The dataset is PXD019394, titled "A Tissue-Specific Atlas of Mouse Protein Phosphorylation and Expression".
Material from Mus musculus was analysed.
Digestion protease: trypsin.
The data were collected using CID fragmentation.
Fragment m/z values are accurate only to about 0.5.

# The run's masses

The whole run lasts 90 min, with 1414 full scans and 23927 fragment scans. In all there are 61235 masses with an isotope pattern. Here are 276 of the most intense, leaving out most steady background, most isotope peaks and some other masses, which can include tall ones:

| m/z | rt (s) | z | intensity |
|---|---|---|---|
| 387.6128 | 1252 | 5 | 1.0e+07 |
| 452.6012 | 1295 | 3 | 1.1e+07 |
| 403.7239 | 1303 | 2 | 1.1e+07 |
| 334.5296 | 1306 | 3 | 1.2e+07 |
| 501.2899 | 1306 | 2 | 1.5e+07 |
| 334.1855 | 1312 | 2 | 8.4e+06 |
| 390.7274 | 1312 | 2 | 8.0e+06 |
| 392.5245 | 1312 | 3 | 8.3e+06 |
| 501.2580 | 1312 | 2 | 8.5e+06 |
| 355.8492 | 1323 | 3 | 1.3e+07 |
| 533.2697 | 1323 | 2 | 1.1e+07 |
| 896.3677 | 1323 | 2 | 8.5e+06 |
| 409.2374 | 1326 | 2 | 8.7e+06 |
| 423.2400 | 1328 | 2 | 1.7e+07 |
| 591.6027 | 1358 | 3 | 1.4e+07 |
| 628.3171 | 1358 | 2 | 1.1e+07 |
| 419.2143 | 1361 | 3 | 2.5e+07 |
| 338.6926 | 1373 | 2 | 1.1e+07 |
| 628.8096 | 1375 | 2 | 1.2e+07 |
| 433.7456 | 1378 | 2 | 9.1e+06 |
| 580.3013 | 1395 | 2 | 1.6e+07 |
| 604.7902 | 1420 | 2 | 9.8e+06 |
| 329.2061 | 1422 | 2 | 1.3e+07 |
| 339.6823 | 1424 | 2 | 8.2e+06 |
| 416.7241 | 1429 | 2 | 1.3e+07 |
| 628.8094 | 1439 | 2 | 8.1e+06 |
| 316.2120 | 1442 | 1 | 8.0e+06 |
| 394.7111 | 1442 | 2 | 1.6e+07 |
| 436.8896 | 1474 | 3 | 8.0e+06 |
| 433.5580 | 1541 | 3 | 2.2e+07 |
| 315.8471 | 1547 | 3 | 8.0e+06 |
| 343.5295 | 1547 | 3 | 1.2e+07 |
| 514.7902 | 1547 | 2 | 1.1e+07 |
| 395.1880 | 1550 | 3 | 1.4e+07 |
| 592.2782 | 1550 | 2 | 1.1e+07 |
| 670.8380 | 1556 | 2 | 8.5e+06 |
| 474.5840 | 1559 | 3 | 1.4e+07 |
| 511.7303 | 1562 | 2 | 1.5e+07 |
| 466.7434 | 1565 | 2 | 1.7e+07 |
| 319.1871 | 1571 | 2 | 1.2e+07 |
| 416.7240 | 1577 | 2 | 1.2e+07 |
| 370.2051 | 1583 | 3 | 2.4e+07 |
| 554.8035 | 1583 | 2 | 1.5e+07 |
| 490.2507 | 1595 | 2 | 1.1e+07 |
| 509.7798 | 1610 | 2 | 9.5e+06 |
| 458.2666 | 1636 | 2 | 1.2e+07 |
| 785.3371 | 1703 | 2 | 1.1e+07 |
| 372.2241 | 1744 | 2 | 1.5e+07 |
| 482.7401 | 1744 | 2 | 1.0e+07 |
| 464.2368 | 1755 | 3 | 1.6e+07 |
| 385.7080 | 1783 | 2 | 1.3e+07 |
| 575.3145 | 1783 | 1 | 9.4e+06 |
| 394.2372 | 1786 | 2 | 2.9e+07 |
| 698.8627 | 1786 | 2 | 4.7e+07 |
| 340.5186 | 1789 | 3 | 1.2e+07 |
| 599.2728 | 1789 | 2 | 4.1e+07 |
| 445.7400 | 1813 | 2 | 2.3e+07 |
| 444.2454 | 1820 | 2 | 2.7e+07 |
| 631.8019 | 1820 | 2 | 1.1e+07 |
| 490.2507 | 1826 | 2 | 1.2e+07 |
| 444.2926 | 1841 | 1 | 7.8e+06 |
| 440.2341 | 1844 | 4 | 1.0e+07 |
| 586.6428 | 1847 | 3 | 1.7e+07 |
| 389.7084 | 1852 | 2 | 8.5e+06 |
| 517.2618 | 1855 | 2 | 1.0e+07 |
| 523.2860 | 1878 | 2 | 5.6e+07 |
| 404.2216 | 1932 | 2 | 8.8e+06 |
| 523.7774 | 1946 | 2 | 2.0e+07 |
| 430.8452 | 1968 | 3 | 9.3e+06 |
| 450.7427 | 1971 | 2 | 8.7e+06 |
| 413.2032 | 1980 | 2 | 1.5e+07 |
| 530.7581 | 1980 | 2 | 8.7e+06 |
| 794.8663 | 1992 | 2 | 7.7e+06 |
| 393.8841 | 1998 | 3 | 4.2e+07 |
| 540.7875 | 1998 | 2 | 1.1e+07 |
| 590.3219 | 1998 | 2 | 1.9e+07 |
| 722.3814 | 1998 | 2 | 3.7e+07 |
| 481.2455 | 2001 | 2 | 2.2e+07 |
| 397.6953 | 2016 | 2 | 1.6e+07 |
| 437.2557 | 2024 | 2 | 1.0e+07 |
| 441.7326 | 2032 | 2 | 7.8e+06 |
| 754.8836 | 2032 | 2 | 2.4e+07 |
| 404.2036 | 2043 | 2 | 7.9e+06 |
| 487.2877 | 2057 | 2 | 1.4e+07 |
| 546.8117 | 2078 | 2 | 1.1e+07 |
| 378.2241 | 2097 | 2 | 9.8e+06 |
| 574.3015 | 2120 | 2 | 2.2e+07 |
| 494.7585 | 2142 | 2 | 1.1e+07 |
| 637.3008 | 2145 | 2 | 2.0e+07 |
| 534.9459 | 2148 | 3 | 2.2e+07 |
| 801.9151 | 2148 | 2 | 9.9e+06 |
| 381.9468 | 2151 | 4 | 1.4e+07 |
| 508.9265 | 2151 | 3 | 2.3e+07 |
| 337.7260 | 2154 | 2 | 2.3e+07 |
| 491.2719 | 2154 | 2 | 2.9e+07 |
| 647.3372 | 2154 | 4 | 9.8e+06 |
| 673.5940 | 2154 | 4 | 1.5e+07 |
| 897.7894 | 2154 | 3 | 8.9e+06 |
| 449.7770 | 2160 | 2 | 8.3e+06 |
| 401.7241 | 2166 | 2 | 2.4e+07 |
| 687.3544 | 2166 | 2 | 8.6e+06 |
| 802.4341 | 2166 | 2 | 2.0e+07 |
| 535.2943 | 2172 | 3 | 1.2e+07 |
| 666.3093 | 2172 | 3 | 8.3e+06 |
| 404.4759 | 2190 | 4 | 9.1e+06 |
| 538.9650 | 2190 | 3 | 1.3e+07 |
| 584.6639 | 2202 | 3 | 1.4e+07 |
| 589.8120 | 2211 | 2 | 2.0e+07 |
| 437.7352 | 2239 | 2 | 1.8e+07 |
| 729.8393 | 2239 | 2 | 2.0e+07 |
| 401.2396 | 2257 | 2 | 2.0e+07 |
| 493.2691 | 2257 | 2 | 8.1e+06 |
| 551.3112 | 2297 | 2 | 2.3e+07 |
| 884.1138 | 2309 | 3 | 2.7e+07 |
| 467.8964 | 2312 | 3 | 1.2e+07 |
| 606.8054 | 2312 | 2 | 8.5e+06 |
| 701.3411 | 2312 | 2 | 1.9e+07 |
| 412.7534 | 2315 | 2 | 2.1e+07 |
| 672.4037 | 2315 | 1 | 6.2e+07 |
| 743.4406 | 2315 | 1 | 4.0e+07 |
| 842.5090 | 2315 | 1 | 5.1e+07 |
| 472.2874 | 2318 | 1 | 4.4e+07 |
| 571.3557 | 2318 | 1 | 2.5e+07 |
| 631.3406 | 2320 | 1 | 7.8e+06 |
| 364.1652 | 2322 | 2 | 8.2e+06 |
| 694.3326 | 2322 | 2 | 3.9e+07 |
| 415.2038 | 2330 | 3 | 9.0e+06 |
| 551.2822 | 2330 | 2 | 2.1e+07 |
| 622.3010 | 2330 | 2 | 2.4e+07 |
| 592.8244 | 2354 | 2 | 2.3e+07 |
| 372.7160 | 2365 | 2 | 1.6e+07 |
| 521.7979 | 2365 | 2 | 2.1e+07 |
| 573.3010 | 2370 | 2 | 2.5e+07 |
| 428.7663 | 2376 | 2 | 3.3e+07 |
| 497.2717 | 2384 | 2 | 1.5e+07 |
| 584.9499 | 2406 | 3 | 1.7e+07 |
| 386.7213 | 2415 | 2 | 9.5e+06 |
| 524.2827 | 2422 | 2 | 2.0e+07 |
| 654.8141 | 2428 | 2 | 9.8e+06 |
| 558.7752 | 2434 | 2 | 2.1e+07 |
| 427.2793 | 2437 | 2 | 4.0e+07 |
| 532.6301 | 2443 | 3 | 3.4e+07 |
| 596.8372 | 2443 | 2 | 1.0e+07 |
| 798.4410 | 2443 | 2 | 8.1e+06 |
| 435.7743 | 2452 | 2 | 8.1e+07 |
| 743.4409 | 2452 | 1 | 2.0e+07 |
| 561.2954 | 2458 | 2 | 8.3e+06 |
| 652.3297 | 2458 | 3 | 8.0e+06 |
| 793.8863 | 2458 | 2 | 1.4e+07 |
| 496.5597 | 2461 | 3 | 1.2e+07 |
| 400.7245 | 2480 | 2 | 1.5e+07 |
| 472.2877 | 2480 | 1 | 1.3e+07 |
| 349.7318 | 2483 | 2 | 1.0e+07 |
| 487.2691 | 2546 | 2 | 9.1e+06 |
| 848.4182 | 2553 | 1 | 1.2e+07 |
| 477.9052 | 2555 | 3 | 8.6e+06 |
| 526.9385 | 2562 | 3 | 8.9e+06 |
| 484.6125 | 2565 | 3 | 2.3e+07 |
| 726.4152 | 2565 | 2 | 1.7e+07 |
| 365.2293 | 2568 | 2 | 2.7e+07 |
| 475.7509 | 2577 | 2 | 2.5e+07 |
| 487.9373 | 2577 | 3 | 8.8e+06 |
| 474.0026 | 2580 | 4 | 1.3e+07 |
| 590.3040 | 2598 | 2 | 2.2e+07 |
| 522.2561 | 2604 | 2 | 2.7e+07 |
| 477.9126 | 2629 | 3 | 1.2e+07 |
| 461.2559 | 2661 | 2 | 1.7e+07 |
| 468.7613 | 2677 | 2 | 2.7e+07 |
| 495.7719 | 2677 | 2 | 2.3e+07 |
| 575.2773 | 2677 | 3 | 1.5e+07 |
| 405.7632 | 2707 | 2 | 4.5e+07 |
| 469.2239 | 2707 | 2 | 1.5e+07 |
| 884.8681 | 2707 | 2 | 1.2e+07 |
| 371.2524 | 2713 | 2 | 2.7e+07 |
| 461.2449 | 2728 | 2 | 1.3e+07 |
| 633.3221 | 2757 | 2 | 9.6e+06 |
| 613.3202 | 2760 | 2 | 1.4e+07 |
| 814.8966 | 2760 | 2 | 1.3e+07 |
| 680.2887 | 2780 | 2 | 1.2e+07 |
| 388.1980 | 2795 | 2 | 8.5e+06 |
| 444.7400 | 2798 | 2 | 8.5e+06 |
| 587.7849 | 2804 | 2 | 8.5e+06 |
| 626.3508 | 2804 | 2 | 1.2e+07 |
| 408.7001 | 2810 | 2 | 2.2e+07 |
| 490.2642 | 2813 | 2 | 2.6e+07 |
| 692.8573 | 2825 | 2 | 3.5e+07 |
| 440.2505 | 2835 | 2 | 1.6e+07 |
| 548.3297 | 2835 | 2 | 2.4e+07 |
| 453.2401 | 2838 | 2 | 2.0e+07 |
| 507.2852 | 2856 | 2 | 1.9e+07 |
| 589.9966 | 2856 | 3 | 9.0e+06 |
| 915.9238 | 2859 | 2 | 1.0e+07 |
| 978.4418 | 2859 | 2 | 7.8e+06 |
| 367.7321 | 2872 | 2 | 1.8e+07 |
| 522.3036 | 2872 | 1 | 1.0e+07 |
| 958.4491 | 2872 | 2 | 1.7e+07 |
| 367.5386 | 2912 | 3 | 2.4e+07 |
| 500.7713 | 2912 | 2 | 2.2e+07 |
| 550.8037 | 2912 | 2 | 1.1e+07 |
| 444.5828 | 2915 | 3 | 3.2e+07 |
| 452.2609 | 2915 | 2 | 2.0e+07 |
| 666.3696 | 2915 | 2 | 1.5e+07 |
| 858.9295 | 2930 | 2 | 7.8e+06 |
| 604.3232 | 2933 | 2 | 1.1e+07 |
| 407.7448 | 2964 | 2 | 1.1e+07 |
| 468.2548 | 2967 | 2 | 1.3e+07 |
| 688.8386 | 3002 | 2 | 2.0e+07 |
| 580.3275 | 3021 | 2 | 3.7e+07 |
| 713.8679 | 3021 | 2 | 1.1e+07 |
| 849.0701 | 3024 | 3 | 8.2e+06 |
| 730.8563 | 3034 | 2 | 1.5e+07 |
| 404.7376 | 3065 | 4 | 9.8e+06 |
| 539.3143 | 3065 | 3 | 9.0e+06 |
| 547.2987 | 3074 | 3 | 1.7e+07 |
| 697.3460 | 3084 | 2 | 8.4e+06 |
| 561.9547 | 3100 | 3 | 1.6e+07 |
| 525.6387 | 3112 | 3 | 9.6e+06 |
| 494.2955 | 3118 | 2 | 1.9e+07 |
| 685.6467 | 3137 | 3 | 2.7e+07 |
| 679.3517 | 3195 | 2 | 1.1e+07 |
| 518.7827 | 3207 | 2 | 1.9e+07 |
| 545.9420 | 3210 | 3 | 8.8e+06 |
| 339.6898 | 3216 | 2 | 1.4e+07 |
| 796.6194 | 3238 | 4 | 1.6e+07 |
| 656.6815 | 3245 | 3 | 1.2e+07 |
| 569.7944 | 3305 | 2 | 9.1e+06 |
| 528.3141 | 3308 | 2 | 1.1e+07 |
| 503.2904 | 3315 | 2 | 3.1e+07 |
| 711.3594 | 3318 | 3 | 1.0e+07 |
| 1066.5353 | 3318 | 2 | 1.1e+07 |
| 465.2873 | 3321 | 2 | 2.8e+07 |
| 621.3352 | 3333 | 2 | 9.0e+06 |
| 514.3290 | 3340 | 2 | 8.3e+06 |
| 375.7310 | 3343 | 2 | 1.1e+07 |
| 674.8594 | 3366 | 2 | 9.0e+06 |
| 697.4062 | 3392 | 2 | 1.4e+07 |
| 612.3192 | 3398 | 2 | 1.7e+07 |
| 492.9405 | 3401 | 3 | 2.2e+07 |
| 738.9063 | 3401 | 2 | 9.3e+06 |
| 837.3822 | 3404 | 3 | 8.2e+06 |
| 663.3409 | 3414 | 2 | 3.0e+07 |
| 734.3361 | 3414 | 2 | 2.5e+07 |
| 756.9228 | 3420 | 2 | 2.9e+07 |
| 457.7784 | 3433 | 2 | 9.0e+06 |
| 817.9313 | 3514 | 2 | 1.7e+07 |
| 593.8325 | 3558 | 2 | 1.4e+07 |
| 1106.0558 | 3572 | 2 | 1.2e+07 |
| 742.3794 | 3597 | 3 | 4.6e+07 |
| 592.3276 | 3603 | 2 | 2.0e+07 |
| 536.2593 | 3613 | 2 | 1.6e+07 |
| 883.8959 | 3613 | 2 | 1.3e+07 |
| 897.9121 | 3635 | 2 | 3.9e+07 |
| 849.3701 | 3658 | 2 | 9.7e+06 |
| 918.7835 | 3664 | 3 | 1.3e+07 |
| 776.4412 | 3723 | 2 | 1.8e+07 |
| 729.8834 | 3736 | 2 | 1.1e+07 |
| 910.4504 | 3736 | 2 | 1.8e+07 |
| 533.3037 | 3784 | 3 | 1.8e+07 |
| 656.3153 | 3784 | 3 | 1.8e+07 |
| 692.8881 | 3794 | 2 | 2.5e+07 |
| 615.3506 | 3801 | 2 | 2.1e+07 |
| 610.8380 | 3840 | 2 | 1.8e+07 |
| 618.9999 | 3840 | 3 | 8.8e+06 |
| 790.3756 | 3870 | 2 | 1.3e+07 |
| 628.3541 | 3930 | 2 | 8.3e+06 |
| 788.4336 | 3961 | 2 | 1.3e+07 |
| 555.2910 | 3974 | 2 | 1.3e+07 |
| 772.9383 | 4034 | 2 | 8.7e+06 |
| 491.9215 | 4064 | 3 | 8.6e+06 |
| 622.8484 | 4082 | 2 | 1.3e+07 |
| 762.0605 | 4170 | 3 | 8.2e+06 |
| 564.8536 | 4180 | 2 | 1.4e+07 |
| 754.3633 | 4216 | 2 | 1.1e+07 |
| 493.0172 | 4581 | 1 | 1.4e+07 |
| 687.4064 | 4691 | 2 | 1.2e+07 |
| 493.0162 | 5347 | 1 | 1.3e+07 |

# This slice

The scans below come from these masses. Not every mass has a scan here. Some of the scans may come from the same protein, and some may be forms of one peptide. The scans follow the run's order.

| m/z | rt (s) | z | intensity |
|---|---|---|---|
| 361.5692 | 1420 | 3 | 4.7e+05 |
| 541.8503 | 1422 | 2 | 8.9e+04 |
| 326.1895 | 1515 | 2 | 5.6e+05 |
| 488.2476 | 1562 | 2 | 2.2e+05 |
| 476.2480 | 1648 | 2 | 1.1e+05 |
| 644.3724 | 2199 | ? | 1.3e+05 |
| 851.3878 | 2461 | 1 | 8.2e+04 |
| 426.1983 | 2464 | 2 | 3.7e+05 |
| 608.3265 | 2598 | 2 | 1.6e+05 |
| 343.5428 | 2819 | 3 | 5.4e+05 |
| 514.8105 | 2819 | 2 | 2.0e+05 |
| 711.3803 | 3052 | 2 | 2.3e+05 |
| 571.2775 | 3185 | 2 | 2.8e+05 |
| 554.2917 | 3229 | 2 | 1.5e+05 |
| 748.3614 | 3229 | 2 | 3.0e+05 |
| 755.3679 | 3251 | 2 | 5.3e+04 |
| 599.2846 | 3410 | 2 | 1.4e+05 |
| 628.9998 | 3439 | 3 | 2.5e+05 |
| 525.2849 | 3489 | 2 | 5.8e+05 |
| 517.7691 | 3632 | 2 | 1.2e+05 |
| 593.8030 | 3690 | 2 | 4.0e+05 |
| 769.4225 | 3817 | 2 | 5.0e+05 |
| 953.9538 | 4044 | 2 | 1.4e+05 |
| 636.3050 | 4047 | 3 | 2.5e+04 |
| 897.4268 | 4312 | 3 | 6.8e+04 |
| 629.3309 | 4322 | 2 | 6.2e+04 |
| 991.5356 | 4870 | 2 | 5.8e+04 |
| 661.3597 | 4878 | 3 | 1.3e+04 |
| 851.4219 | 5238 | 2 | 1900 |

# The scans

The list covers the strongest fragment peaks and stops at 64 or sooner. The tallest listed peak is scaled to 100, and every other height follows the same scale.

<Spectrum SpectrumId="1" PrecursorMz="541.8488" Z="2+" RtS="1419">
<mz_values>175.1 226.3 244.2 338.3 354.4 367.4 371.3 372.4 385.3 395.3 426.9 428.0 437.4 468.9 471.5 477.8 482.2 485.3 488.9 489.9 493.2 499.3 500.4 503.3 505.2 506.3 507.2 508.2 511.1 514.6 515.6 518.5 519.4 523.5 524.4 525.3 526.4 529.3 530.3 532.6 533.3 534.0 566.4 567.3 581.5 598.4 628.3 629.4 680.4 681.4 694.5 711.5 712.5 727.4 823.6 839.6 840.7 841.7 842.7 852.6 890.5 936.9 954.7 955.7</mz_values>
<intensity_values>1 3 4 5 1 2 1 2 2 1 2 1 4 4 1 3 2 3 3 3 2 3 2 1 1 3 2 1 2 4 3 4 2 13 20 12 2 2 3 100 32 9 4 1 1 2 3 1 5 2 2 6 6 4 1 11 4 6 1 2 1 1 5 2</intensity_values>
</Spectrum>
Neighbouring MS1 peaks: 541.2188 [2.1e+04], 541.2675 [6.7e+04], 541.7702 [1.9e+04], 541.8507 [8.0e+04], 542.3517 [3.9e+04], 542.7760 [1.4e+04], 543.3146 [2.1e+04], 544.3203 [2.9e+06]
Call: KLEQVIKPK
Conf.: near certain
From: Sacsin (Sacs, Q9JLC8)
Peak identities:
- 226.3: y2-H2O
- 244.2: y2
- 372.4: y3
- 485.3: y4
- 499.3: b4
- 532.6: p-H2O++
- 711.5: b6
- 839.6: b7
- 840.7: b7 13C
- 841.7: y7
- 842.7: y7 13C
- 954.7: y8
- 955.7: y8 13C

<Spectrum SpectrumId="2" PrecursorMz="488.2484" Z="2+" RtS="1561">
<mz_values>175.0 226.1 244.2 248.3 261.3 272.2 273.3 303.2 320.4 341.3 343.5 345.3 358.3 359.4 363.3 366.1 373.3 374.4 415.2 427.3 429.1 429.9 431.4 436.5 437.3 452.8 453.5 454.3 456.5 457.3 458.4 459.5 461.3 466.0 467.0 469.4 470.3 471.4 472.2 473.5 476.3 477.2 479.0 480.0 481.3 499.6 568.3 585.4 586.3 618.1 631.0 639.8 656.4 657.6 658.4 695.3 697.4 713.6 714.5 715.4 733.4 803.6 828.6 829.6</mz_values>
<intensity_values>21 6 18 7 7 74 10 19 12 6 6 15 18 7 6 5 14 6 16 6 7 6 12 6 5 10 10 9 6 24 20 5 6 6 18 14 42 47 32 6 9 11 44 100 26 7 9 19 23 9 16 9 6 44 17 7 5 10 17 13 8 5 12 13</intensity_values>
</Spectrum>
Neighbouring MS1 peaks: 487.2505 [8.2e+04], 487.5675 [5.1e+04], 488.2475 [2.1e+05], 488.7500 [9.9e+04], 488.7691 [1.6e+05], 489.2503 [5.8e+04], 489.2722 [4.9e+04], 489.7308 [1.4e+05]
Call: FN[Deamidated]GAQVNPK
Conf.: very likely
From: Sacsin (Sacs, Q9JLC8)
Peak identities:
- 226.1: y2-H2O
- 244.2: y2
- 303.2: b3-NH3
- 341.3: y3-NH3
- 358.3: y3
- 373.3: b4-H2O
- 457.3: y4
- 479.0: p-H2O++
- 568.3: y5-NH3
- 585.4: y5
- 656.4: y6
- 713.6: y7
- 714.5: b7-H2O
- 828.6: y8
- 829.6: b8

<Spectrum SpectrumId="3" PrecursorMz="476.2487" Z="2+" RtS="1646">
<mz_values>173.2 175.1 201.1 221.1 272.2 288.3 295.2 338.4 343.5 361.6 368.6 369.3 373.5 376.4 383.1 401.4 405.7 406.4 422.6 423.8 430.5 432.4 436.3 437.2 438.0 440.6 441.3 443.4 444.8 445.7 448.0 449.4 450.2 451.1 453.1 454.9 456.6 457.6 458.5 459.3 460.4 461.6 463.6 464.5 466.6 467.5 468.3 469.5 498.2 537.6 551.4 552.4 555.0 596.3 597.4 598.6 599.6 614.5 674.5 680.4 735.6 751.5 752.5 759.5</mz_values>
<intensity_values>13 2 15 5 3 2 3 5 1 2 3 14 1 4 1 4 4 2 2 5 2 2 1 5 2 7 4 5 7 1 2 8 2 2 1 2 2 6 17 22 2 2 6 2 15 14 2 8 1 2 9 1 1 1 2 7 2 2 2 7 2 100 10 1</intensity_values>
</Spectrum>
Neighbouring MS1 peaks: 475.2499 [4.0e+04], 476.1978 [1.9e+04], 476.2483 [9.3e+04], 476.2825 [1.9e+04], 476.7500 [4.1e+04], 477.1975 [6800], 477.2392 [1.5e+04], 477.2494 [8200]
Call: TVAENVYR
Conf.: near certain
From: Sacsin (Sacs, Q9JLC8)
Peak identities:
- 173.2: a2
- 201.1: b2
- 272.2: b3
- 338.4: y2
- 401.4: b4
- 437.2: y3
- 551.4: y4
- 552.4: y4 13C
- 680.4: y5
- 751.5: y6
- 752.5: y6 13C

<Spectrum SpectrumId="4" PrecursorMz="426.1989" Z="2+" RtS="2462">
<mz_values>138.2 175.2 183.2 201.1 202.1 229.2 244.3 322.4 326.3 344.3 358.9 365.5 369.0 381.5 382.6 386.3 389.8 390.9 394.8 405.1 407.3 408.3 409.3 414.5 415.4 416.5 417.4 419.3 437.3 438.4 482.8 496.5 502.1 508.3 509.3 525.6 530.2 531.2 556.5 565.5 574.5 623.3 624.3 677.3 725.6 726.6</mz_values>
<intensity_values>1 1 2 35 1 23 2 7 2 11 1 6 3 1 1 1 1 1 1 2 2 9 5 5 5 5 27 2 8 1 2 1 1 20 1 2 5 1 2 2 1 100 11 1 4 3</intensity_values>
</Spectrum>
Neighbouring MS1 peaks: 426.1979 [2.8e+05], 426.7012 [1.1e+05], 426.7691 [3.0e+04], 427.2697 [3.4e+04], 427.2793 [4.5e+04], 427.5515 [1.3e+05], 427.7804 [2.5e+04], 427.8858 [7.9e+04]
Call: DLDADFR
Conf.: near certain
From: Sacsin (Sacs, Q9JLC8)
Peak identities:
- 201.1: a2
- 229.2: b2
- 322.4: y2
- 326.3: b3-H2O
- 344.3: b3
- 369.0: y6++
- 415.4: b4
- 417.4: p-H2O++
- 437.3: y3
- 438.4: y3 13C
- 508.3: y4
- 509.3: y4 13C
- 530.2: b5
- 531.2: b5 13C
- 623.3: y5
- 624.3: y5 13C

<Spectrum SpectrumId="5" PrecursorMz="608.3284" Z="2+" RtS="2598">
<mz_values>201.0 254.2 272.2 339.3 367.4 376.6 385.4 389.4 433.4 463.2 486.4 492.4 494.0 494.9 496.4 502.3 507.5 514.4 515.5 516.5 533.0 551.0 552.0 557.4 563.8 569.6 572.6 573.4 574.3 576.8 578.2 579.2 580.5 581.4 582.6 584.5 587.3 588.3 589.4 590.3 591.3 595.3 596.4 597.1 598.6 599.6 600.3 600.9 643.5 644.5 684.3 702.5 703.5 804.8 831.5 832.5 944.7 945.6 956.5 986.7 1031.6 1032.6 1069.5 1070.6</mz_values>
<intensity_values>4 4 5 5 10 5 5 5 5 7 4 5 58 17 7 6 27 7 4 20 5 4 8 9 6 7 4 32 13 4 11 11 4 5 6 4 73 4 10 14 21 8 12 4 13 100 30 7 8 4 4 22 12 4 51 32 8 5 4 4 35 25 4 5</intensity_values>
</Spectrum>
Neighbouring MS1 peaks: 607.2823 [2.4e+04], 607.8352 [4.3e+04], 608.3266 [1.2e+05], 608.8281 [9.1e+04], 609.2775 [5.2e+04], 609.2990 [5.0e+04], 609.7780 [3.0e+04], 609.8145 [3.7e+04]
Call: LASIEEPSEIK
Conf.: near certain
From: Sacsin (Sacs, Q9JLC8)
Peak identities:
- 254.2: b3-H2O
- 272.2: b3
- 367.4: b4-H2O
- 385.4: b4
- 389.4: y3
- 496.4: b5-H2O
- 507.5: y9-H2O++
- 514.4: b5
- 516.5: y9++
- 552.0: y10++
- 573.4: y5
- 574.3: y5 13C
- 599.6: p-H2O++
- 643.5: b6
- 644.5: b6 13C
- 702.5: y6
- 703.5: y6 13C
- 831.5: y7
- 832.5: y7 13C
- 944.7: y8
- 945.6: y8 13C
- 956.5: b9
- 1031.6: y9
- 1032.6: y9 13C
- 1069.5: b10

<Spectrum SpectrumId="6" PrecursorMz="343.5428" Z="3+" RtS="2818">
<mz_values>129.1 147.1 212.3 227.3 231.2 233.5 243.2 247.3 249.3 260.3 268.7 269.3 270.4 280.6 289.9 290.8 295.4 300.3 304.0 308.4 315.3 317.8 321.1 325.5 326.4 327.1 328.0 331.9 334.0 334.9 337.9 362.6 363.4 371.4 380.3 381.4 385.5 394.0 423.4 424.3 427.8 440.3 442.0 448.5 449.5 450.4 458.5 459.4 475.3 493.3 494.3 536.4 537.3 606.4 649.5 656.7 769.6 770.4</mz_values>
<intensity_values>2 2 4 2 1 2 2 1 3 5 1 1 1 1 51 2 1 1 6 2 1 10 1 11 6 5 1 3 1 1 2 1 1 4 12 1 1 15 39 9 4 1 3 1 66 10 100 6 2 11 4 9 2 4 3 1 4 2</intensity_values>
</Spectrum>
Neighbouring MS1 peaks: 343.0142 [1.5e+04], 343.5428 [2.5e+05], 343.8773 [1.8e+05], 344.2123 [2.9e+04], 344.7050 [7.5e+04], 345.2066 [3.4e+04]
Call: LEHLIYLK
Conf.: near certain
From: Sacsin (Sacs, Q9JLC8)
Peak identities:
- 129.1: y1-H2O
- 147.1: y1
- 212.3: y3++
- 260.3: y2
- 304.0: b5++
- 325.5: y5++
- 380.3: b3
- 381.4: b3 13C
- 394.0: y6++
- 423.4: y3
- 424.3: y3 13C
- 442.0: b7++
- 449.5: y7-H2O++
- 458.5: y7++
- 493.3: b4
- 494.3: b4 13C
- 536.4: y4
- 537.3: y4 13C
- 606.4: b5
- 649.5: y5

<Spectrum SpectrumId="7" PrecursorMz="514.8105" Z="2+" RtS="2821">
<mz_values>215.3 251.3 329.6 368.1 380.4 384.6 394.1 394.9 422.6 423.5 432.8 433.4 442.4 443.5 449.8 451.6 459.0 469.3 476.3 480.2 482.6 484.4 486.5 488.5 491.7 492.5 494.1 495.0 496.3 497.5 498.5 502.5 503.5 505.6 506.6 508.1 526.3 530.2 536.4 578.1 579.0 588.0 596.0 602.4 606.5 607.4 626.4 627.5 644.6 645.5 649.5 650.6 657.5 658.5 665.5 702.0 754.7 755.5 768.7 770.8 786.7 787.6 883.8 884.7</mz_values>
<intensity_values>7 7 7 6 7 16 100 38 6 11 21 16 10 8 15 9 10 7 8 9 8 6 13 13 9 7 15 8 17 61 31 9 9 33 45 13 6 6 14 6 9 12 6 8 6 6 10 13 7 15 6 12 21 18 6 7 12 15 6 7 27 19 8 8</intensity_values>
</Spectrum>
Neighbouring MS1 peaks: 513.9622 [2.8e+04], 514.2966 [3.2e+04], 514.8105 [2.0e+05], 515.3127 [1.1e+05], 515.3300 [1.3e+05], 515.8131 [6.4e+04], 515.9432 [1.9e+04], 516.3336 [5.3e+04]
Same neutral mass as scan 6, at another charge and at about the same time. The peaks in common include that scan's b3, b5, y3, y4, y5 and y6++.
Call: LEHLIYLK
Conf.: very likely
From: Sacsin (Sacs, Q9JLC8)
Peak identities:
- 380.4: b3
- 394.1: y6++
- 423.5: y3
- 505.6: p-H2O++
- 536.4: y4
- 606.5: b5
- 649.5: y5
- 786.7: y6

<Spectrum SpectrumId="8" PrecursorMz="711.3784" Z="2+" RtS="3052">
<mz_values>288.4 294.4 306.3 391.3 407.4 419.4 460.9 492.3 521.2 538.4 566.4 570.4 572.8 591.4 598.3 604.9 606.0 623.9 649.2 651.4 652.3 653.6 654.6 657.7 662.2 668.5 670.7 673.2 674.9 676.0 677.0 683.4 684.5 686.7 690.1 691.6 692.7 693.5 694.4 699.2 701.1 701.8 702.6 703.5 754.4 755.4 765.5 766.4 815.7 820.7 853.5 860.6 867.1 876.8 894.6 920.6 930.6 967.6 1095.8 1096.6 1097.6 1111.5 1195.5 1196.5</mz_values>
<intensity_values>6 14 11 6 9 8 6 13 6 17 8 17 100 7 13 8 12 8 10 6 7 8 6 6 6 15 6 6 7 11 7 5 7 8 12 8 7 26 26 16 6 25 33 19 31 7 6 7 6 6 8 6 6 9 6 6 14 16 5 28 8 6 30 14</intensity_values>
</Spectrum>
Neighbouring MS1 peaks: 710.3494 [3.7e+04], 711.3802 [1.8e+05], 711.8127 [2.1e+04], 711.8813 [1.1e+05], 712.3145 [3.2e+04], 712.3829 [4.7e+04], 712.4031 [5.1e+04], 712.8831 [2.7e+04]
Call: ILVENVYVESEK
Conf.: near certain
From: Sacsin (Sacs, Q9JLC8)
Peak identities:
- 492.3: y4
- 591.4: y5
- 598.3: y10++
- 651.4: b6-NH3
- 668.5: b6
- 702.6: p-H2O++
- 754.4: y6
- 755.4: y6 13C
- 853.5: y7
- 930.6: b8
- 967.6: y8
- 1096.6: y9
- 1097.6: y9 13C
- 1195.5: y10
- 1196.5: y10 13C

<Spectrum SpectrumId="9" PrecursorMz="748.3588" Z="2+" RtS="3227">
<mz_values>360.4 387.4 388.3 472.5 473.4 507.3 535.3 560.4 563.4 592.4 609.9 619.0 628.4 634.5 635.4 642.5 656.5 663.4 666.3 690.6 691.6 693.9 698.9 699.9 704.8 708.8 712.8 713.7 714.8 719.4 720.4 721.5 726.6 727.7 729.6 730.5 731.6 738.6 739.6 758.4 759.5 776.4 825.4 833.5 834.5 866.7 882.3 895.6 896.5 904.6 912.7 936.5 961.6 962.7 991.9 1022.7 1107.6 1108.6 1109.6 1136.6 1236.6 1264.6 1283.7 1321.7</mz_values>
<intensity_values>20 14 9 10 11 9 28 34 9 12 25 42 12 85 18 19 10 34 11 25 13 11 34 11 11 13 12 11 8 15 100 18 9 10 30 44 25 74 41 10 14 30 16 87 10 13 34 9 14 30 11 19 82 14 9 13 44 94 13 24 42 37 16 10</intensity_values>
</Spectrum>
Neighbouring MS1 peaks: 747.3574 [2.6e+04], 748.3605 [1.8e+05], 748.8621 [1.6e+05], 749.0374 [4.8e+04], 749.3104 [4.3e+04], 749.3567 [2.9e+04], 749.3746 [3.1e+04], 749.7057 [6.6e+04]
Call: VC[Carbamidomethyl]QFGALC[Carbamidomethyl]SLQGR
Conf.: near certain
From: Sacsin (Sacs, Q9JLC8)
Peak identities:
- 360.4: y3 or a3
- 473.4: y4
- 507.3: a4
- 535.3: b4
- 560.4: y5
- 592.4: b5
- 619.0: y11++
- 663.4: b6
- 698.9: y12++
- 720.4: y6
- 721.5: y6 13C
- 758.4: b7-H2O
- 776.4: b7
- 833.5: y7
- 834.5: y7 13C
- 904.6: y8
- 936.5: b8
- 961.6: y9
- 962.7: y9 13C
- 1108.6: y10
- 1109.6: y10 13C
- 1136.6: b10
- 1236.6: y11
- 1264.6: b11
- 1321.7: b12

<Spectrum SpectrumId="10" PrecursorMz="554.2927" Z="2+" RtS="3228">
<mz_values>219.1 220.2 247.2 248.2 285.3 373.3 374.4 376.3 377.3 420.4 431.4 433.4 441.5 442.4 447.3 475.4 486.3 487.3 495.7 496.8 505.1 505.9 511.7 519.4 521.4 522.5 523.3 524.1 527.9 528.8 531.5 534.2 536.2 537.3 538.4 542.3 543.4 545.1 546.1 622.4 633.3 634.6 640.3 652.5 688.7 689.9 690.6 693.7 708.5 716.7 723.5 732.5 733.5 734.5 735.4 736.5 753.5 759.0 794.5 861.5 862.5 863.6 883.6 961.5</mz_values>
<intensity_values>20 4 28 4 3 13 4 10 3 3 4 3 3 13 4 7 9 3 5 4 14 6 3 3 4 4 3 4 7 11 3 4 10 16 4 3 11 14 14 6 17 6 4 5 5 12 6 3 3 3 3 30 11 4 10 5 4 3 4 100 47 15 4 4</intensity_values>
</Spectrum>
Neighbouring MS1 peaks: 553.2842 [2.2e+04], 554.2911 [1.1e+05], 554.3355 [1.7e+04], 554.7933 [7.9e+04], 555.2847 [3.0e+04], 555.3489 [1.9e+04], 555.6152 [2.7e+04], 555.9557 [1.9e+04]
Call: VFEVM[Oxidation]LPEK
Conf.: near certain
From: Sacsin (Sacs, Q9JLC8)
Peak identities:
- 219.1: a2
- 247.2: b2
- 373.3: y3
- 374.4: y3 13C
- 376.3: b3
- 377.3: b3 13C
- 447.3: a4
- 475.4: b4
- 486.3: y4
- 487.3: y4 13C
- 505.1: y8++
- 622.4: b5
- 633.3: y5
- 732.5: y6
- 733.5: y6 13C
- 735.4: b6
- 736.5: b6 13C
- 861.5: y7
- 862.5: y7 13C
- 961.5: b8

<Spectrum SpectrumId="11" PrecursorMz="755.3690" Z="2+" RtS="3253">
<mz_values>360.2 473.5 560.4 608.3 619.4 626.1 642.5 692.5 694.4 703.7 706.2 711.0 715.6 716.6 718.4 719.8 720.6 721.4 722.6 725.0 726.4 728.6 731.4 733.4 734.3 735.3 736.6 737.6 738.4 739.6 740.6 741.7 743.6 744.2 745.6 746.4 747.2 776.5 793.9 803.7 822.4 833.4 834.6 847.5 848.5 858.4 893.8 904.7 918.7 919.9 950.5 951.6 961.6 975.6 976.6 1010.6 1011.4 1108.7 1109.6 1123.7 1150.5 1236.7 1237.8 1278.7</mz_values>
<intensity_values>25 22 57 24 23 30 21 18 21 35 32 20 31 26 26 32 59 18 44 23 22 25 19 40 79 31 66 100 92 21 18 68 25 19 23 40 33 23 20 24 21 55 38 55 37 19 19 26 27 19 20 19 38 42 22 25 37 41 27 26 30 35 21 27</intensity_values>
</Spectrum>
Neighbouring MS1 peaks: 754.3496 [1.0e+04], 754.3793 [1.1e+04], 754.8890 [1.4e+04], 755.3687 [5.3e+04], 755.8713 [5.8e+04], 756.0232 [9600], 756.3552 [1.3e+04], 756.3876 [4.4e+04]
Relative to scan 9, this peptide measures about 14.02 Da heavier. The peaks in common include that scan's b7, y4 and y5. Moved by the same mass: scan 9's b8 to 950.5, b10 to 1150.5, b11 to 1278.7, y6 to 734.3, y7 to 847.5.
Call: VC[Carbamidomethyl]QFGALC[Propionamide]SLQGR
Conf.: likely
From: Sacsin (Sacs, Q9JLC8), if the peptide is right
Peak identities:
- 360.2: y3 or a3
- 473.5: y4
- 560.4: y5
- 626.1: y11++
- 706.2: y12++
- 734.3: y6
- 735.3: y6 13C
- 746.4: p-H2O++
- 776.5: b7
- 847.5: y7
- 848.5: y7 13C
- 918.7: y8
- 919.9: y8 13C
- 950.5: b8
- 975.6: y9
- 976.6: y9 13C
- 1150.5: b10
- 1278.7: b11

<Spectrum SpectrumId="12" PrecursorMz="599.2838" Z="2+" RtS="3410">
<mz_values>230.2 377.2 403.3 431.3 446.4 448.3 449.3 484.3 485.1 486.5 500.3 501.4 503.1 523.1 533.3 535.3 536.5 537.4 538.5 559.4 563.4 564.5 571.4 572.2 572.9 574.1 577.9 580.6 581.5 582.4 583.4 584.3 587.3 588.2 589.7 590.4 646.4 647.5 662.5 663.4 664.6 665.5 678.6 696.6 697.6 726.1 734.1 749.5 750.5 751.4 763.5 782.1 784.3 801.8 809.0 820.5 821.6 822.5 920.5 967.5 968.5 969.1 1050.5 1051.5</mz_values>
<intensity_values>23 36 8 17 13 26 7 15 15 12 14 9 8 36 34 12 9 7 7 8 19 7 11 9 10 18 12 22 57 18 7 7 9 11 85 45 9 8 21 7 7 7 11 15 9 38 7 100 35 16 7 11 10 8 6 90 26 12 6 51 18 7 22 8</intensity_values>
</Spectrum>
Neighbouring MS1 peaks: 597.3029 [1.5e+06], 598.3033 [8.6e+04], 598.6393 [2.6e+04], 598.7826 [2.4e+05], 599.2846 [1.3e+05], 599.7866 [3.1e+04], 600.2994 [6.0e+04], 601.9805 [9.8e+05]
Call: DNFASESWLK as its M+1 isotope
Conf.: near certain
From: Sacsin (Sacs, Q9JLC8)
Peak identities:
- 230.2: b2
- 377.2: b3
- 431.3: b4-NH3
- 446.4: y3
- 448.3: b4
- 449.3: b4 13C
- 484.3: y8++
- 533.3: y4
- 535.3: b5
- 589.7: p-H2O++
- 646.4: b6-H2O
- 662.5: y5
- 663.4: y5 13C
- 749.5: y6
- 750.5: y6 13C
- 820.5: y7
- 821.6: y7 13C
- 920.5: b8-NH3
- 967.5: y8
- 968.5: y8 13C
- 1050.5: b9
- 1051.5: b9 13C

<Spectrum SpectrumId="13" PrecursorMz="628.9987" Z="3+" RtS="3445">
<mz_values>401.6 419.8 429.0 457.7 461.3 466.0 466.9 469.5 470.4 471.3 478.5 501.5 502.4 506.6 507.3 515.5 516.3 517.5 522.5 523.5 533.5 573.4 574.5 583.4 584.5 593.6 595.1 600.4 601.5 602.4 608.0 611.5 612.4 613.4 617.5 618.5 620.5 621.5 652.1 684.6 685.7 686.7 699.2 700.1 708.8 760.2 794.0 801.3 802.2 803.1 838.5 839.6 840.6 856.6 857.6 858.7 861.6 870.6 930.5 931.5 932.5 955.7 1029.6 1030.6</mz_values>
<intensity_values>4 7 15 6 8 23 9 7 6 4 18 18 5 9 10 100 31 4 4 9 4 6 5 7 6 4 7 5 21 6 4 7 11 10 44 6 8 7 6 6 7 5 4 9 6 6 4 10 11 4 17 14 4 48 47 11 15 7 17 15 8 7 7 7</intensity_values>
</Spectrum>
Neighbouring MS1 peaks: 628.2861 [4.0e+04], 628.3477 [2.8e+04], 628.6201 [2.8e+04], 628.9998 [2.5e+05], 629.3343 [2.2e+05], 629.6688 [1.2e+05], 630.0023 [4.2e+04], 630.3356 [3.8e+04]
Call: FHPQYQEVN[Deamidated]GTLPLIK
Conf.: toss-up
From: Sacsin (Sacs, Q9JLC8), if the peptide is right
Peak identities:
- 429.0: y8++
- 466.0: b7++
- 478.5: y9++
- 506.6: b8-H2O++
- 515.5: b8++
- 583.4: y5
- 601.5: b10++
- 684.6: y6
- 801.3: y14++ or b6
- 856.6: y8
- 930.5: b7
- 955.7: y9
- 1029.6: b8

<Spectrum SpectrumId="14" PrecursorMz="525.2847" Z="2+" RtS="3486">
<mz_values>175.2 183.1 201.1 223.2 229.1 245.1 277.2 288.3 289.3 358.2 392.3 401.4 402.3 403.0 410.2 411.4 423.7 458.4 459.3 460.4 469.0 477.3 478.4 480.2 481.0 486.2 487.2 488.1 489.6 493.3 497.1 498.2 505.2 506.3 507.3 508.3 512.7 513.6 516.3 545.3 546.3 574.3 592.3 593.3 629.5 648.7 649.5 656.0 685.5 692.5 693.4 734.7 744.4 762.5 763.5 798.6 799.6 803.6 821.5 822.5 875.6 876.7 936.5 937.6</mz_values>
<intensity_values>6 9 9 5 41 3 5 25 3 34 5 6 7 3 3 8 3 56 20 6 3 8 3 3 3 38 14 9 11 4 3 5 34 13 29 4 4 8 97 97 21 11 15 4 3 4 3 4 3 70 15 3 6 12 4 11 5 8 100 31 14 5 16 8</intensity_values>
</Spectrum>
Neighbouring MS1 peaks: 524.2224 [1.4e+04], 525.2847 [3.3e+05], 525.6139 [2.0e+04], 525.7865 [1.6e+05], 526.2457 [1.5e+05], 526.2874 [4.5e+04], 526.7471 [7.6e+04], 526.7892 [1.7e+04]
Call: LDEFSGILR
Conf.: near certain
From: Sacsin (Sacs, Q9JLC8)
Peak identities:
- 175.2: y1
- 201.1: a2
- 229.1: b2
- 288.3: y2
- 358.2: b3
- 401.4: y3
- 411.4: y7++
- 458.4: y4
- 459.3: y4 13C
- 477.3: a4
- 505.2: b4
- 506.3: b4 13C
- 516.3: p-H2O++
- 545.3: y5
- 546.3: y5 13C
- 574.3: b5-H2O
- 592.3: b5
- 593.3: b5 13C
- 692.5: y6
- 693.4: y6 13C
- 744.4: b7-H2O
- 762.5: b7
- 763.5: b7 13C
- 821.5: y7
- 822.5: y7 13C
- 875.6: b8
- 876.7: b8 13C
- 936.5: y8
- 937.6: y8 13C

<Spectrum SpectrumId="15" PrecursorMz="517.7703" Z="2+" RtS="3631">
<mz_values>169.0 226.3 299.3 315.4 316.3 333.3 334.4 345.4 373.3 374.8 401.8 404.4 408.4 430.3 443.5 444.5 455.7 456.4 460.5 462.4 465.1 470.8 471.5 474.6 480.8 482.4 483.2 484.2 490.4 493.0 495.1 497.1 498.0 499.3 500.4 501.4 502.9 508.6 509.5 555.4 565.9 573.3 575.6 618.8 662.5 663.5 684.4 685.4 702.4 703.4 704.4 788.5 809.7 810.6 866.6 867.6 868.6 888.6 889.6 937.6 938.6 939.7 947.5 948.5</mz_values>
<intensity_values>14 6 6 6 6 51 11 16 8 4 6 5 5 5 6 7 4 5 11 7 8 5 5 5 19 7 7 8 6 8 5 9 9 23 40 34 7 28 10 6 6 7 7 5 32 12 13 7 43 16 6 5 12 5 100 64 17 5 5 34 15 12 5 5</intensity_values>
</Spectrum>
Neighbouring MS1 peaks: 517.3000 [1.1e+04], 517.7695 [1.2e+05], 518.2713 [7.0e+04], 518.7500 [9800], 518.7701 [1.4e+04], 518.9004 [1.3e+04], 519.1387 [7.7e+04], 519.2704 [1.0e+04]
Call: PAGFSLEWK
Conf.: near certain
From: Sacsin (Sacs, Q9JLC8)
Peak identities:
- 226.3: b3
- 315.4: y2-H2O
- 333.3: y2
- 373.3: b4
- 460.5: y8-H2O++
- 462.4: y3
- 555.4: b6-H2O
- 573.3: b6
- 662.5: y5
- 663.5: y5 13C
- 684.4: b7-H2O
- 685.4: b7-H2O 13C
- 702.4: b7
- 703.4: b7 13C
- 809.7: y6
- 810.6: y6 13C
- 866.6: y7
- 867.6: y7 13C
- 888.6: b8
- 937.6: y8
- 938.6: y8 13C

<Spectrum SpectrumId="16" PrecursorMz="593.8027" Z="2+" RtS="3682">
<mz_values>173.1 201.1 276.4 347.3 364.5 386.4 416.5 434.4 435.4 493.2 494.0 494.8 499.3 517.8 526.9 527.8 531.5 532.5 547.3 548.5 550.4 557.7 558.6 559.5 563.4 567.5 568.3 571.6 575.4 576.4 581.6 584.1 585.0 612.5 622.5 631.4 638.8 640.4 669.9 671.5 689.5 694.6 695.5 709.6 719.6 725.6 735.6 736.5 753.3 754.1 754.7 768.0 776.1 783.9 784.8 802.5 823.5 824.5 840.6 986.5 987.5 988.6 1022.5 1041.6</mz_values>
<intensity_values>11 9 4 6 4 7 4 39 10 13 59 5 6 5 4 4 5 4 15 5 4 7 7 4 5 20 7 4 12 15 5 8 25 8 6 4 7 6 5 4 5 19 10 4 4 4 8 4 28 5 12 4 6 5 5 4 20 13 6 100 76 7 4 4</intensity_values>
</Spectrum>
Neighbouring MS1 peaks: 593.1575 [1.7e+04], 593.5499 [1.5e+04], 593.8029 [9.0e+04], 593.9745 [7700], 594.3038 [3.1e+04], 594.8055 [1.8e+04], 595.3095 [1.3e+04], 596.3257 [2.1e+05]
Call: SIYEFLSAEK
Conf.: near certain
From: Sacsin (Sacs, Q9JLC8)
Peak identities:
- 173.1: a2
- 201.1: b2
- 276.4: y2
- 347.3: y3
- 434.4: y4
- 435.4: y4 13C
- 493.2: b4
- 494.0: y8++
- 547.3: y5
- 548.5: y5 13C
- 585.0: p-H2O++
- 622.5: b5-H2O
- 640.4: b5
- 694.6: y6
- 695.5: y6 13C
- 753.3: b6
- 823.5: y7
- 824.5: y7 13C
- 840.6: b7
- 986.5: y8
- 987.5: y8 13C
- 1022.5: b9-H2O

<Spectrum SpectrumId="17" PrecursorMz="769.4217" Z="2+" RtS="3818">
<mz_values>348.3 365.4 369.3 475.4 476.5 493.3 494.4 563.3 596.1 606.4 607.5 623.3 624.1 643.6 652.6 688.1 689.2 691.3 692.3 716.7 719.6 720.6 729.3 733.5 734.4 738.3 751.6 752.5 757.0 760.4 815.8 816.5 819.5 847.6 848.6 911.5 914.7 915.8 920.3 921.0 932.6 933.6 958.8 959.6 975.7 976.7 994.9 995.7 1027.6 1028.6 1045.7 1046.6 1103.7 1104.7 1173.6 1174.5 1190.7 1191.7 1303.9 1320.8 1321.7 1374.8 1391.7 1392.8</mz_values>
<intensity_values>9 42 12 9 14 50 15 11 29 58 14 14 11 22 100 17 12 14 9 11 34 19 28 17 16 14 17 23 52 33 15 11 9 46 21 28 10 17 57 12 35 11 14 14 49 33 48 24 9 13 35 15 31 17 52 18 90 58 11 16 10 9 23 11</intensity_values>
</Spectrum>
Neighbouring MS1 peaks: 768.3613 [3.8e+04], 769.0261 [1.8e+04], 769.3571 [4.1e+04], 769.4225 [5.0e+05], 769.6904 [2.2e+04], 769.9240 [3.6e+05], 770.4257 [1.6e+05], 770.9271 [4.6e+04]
Call: YALSQQQLLQFAK
Conf.: near certain
From: Sacsin (Sacs, Q9JLC8)
Peak identities:
- 348.3: b3
- 365.4: y3
- 475.4: y4-H2O
- 493.3: y4
- 494.4: y4 13C
- 563.3: b5
- 596.1: y10++
- 606.4: y5
- 607.5: y5 13C
- 652.6: y11++
- 688.1: y12++
- 691.3: b6
- 719.6: y6
- 720.6: y6 13C
- 760.4: p-H2O++
- 819.5: b7
- 847.6: y7
- 848.6: y7 13C
- 932.6: b8
- 933.6: b8 13C
- 975.7: y8
- 976.7: y8 13C
- 1027.6: b9-H2O
- 1028.6: b9-NH3
- 1045.7: b9
- 1046.6: b9 13C
- 1103.7: y9
- 1104.7: y9 13C
- 1173.6: b10
- 1174.5: b10 13C
- 1190.7: y10
- 1191.7: y10 13C
- 1303.9: y11
- 1320.8: b11
- 1321.7: b11 13C
- 1374.8: y12 or b12-NH3
- 1391.7: b12
- 1392.8: b12 13C

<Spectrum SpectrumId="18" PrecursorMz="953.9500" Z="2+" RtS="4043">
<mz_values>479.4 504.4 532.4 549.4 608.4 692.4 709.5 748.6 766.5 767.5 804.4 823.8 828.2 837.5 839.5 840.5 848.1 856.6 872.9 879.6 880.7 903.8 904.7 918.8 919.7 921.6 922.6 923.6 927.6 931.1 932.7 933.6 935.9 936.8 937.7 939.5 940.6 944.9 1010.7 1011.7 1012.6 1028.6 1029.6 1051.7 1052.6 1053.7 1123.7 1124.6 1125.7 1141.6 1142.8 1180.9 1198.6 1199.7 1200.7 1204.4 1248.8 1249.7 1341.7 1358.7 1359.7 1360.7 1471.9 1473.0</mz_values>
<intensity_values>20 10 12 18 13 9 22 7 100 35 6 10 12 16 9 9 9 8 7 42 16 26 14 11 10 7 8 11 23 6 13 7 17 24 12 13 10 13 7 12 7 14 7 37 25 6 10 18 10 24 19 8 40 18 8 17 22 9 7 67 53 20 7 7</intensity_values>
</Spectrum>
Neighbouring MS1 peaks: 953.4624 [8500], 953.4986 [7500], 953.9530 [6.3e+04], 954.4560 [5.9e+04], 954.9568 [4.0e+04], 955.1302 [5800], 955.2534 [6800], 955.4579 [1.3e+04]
Call: YASNIC[Carbamidomethyl]FTALGTEFGQK
Conf.: near certain
From: Sacsin (Sacs, Q9JLC8)
Peak identities:
- 479.4: y4
- 532.4: b5-NH3
- 549.4: b5
- 608.4: y5
- 692.4: b6-NH3 or y6-NH3
- 709.5: y6 or b6
- 748.6: y7-H2O
- 766.5: y7
- 767.5: y7 13C
- 856.6: b7
- 879.6: y8
- 880.7: y8 13C
- 939.5: b8-H2O
- 944.9: p-H2O++
- 1010.7: b9-H2O
- 1028.6: b9
- 1029.6: b9 13C
- 1051.7: y10
- 1052.6: y10 13C
- 1123.7: b10-H2O
- 1124.6: b10-NH3
- 1125.7: b10-NH3 13C
- 1141.6: b10
- 1198.6: y11 or b11
- 1341.7: y12-NH3
- 1358.7: y12
- 1359.7: y12 13C
- 1471.9: y13
- 1473.0: y13 13C

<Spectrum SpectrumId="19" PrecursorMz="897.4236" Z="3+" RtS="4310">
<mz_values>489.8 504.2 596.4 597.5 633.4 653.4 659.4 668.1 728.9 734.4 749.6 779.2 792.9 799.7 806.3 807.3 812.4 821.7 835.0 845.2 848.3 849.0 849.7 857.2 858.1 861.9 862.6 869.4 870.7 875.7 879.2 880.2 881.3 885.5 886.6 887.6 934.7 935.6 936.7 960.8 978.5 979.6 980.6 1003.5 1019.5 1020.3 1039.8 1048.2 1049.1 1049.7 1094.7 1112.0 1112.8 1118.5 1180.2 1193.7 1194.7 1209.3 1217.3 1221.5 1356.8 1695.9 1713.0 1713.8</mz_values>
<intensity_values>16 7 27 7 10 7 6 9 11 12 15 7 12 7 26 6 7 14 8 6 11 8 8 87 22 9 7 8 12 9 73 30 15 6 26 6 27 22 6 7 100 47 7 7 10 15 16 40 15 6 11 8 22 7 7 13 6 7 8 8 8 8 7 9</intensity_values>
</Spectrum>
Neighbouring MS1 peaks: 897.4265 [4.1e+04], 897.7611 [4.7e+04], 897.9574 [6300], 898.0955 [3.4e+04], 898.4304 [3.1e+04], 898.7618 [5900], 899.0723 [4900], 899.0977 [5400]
Call: WAPLQGPALC[Carbamidomethyl]VYNNQPFTEDDVR
Conf.: near certain
From: Sacsin (Sacs, Q9JLC8)
Peak identities:
- 489.8: y8++
- 504.2: y4
- 596.4: b5
- 633.4: y5
- 653.4: b6
- 668.1: y11++
- 734.4: y6
- 749.6: y12++
- 792.9: b14++
- 857.2: b15++
- 879.2: y14++
- 934.7: b9
- 978.5: y8
- 979.6: y8 13C
- 1019.5: y17++
- 1048.2: y18++
- 1094.7: b10
- 1112.0: y19++
- 1193.7: b11
- 1194.7: b11 13C
- 1209.3: b21++
- 1217.3: y21++
- 1356.8: b12
- 1695.9: b15-NH3
- 1713.0: b15

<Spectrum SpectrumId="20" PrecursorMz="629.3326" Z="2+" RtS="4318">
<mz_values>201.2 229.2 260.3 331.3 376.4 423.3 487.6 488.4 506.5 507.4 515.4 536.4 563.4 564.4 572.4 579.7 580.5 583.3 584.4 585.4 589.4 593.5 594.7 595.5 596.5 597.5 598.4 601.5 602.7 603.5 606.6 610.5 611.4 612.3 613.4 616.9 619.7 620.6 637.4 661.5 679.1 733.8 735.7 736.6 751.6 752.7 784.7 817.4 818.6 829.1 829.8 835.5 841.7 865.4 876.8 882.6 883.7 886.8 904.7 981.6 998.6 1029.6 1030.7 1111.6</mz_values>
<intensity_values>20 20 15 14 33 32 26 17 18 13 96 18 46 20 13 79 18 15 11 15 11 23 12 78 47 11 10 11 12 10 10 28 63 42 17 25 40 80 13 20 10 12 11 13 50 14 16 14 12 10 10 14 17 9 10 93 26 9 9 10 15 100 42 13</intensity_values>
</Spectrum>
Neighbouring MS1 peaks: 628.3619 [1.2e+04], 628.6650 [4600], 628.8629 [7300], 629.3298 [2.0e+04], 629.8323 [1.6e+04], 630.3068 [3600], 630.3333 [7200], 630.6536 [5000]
Call: DLFMNTLYLK
Conf.: near certain
From: Sacsin (Sacs, Q9JLC8)
Peak identities:
- 201.2: a2
- 229.2: b2
- 260.3: y2
- 376.4: b3 or y6++
- 423.3: y3
- 507.4: b4
- 515.4: y8++
- 536.4: y4
- 620.6: p-H2O++
- 637.4: y5
- 751.6: y6
- 752.7: y6 13C
- 817.4: b7-H2O
- 835.5: b7
- 882.6: y7
- 883.7: y7 13C
- 981.6: b8-NH3
- 998.6: b8
- 1029.6: y8
- 1030.7: y8 13C
- 1111.6: b9

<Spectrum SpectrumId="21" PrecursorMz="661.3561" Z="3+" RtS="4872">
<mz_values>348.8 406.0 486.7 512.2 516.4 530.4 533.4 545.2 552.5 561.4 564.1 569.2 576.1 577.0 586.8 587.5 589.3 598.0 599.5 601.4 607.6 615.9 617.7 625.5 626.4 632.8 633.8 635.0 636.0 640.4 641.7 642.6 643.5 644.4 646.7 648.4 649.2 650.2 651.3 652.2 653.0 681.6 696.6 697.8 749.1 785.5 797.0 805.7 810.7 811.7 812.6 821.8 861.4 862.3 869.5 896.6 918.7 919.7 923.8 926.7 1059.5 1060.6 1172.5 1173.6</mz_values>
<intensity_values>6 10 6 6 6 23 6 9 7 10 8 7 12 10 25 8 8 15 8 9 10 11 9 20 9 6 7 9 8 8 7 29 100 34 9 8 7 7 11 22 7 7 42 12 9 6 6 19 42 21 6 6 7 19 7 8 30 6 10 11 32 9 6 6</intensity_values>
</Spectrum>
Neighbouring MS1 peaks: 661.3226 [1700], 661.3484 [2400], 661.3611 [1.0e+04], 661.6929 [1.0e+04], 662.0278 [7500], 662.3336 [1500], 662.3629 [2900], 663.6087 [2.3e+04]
Call: FPYGSTQDYLNPIILIK
Conf.: near certain
From: Sacsin (Sacs, Q9JLC8)
Peak identities:
- 348.8: y6++
- 406.0: y7++
- 486.7: y4
- 530.4: b9++
- 552.5: b5
- 586.8: b10++
- 599.5: y5
- 601.4: y10++
- 625.5: a6
- 635.0: b11-H2O++
- 643.5: b11++
- 696.6: y6
- 749.1: b13++
- 805.7: b14++
- 810.7: y7
- 811.7: y7 13C
- 862.3: b15++
- 896.6: b8
- 923.8: y8
- 1059.5: b9
- 1060.6: b9 13C
- 1172.5: b10

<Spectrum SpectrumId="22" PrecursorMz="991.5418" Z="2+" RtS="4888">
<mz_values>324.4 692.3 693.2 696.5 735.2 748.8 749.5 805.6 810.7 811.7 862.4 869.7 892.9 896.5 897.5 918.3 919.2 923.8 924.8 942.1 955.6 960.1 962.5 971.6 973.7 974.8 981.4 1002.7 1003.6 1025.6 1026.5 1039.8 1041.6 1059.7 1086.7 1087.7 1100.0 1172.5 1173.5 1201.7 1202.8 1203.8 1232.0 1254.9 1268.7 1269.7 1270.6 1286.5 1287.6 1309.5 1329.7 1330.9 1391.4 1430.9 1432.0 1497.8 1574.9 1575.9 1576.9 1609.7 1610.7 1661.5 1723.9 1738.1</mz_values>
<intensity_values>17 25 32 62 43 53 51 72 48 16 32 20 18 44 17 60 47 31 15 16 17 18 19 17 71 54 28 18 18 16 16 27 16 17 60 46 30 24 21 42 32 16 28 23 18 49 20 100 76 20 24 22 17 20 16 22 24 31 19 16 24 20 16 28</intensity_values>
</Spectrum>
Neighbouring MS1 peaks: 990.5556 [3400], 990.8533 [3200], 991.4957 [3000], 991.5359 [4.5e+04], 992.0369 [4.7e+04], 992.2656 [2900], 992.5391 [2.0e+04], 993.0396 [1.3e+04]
The same neutral mass as scan 21, in a different charge state and at about the same time. Shared peaks include that scan's b8, b9, b10, y6, y7 and y8.
Call: FPYGSTQDYLNPIILIK
Conf.: very likely
From: Sacsin (Sacs, Q9JLC8)
Peak identities:
- 696.5: y6
- 810.7: y7
- 811.7: y7 13C
- 869.7: y15++
- 896.5: b8
- 897.5: b8 13C
- 918.3: y16++
- 923.8: y8
- 924.8: y8 13C
- 1041.6: b9-H2O
- 1059.7: b9
- 1086.7: y9
- 1087.7: y9 13C
- 1172.5: b10
- 1173.5: b10 13C
- 1201.7: y10
- 1202.8: y10 13C
- 1268.7: b11-H2O
- 1286.5: b11
- 1287.6: b11 13C
- 1329.7: y11
- 1330.9: y11 13C
- 1430.9: y12
- 1432.0: y12 13C
- 1574.9: y14
- 1609.7: b14
- 1738.1: y15

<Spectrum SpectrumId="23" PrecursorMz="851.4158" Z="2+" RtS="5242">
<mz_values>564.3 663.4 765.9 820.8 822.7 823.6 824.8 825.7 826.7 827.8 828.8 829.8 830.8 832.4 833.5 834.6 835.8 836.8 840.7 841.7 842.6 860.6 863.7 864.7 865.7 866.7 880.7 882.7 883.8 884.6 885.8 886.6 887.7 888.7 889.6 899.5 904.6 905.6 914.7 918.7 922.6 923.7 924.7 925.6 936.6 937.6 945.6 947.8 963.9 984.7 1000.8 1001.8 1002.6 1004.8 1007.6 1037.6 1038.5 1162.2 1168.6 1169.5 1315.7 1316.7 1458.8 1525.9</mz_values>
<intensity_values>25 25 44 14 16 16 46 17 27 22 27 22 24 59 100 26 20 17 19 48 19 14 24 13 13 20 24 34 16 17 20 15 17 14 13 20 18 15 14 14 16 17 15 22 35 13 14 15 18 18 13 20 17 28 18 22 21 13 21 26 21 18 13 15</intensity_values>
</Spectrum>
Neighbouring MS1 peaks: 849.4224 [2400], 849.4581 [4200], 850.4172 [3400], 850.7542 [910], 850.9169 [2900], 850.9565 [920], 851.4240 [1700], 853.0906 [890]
Call: NQAAFMTSWVEFLR as its M+2 isotope
Conf.: toss-up
Lower-ranked matches: N[Deamidated]QAAFMTSWVEFLR as its M+1 isotope [long shot]; NQ[Deamidated]AAFMTSWVEFLR as its M+1 isotope [long shot]
The 1 Da shift has two readings: isotope or deamidation.
From: Sacsin (Sacs, Q9JLC8)
Peak identities under the best match:
- 564.3: y4
- 663.4: y5 or b6
- 833.5: b8-H2O
- 834.6: b8-H2O 13C
- 841.7: p-H2O++
- 936.6: y7
- 937.6: y7 13C
- 1037.6: y8
- 1168.6: y9
- 1315.7: y10
- 1316.7: y10 13C
- 1525.9: b13

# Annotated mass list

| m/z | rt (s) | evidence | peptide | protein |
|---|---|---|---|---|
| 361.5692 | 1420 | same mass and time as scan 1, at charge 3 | KLEQVIKPK | Sacs |
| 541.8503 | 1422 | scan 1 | KLEQVIKPK | Sacs |
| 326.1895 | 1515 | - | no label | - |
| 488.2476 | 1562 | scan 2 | FN[Deamidated]GAQVNPK | Sacs |
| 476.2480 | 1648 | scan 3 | TVAENVYR | Sacs |
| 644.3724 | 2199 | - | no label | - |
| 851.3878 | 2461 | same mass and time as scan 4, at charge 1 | DLDADFR | Sacs |
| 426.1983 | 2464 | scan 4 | DLDADFR | Sacs |
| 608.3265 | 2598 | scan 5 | LASIEEPSEIK | Sacs |
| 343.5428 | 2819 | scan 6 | LEHLIYLK | Sacs |
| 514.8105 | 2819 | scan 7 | LEHLIYLK | Sacs |
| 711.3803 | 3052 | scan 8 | ILVENVYVESEK | Sacs |
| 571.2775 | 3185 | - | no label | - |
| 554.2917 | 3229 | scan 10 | VFEVM[Oxidation]LPEK | Sacs |
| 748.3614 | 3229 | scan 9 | VC[Carbamidomethyl]QFGALC[Carbamidomethyl]SLQGR | Sacs |
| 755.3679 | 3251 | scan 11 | VC[Carbamidomethyl]QFGALC[Propionamide]SLQGR (uncertain) | Sacs, if the peptide is right |
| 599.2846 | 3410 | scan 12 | DNFASESWLK as its M+1 isotope | Sacs |
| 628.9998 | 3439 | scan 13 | FHPQYQEVN[Deamidated]GTLPLIK (uncertain) | Sacs, if the peptide is right |
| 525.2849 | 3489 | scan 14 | LDEFSGILR | Sacs |
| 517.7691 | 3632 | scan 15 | PAGFSLEWK | Sacs |
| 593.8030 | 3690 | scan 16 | SIYEFLSAEK | Sacs |
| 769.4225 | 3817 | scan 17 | YALSQQQLLQFAK | Sacs |
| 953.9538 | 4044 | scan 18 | YASNIC[Carbamidomethyl]FTALGTEFGQK | Sacs |
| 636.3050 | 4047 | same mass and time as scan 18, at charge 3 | YASNIC[Carbamidomethyl]FTALGTEFGQK | Sacs |
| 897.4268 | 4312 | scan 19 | WAPLQGPALC[Carbamidomethyl]VYNNQPFTEDDVR | Sacs |
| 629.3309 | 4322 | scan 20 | DLFMNTLYLK | Sacs |
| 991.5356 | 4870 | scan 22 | FPYGSTQDYLNPIILIK | Sacs |
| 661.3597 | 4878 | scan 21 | FPYGSTQDYLNPIILIK | Sacs |
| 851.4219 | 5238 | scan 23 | NQAAFMTSWVEFLR as its M+2 isotope (uncertain) | Sacs |

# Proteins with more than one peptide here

- Scans 1, 2, 3, 4, 5, 6, 7, 8, 9, 10, 12, 14, 15, 16, 17, 18, 19, 20, 21, 22 and 23: 19 peptides of Sacsin (Sacs, Q9JLC8). These scans cover residues 2087-2095, 2133-2149, 2224-2232, 2349-2360, 2511-2527, 2582-2604, 2671-2677, 3052-3059, 3188-3197, 3238-3247, 3496-3503, 3506-3516, 3549-3557, 3567-3589, 3595-3607, 3684-3692, 3777-3786 and 3991-4003 of its 4582 residues. Scans 11 and 13 may belong here too.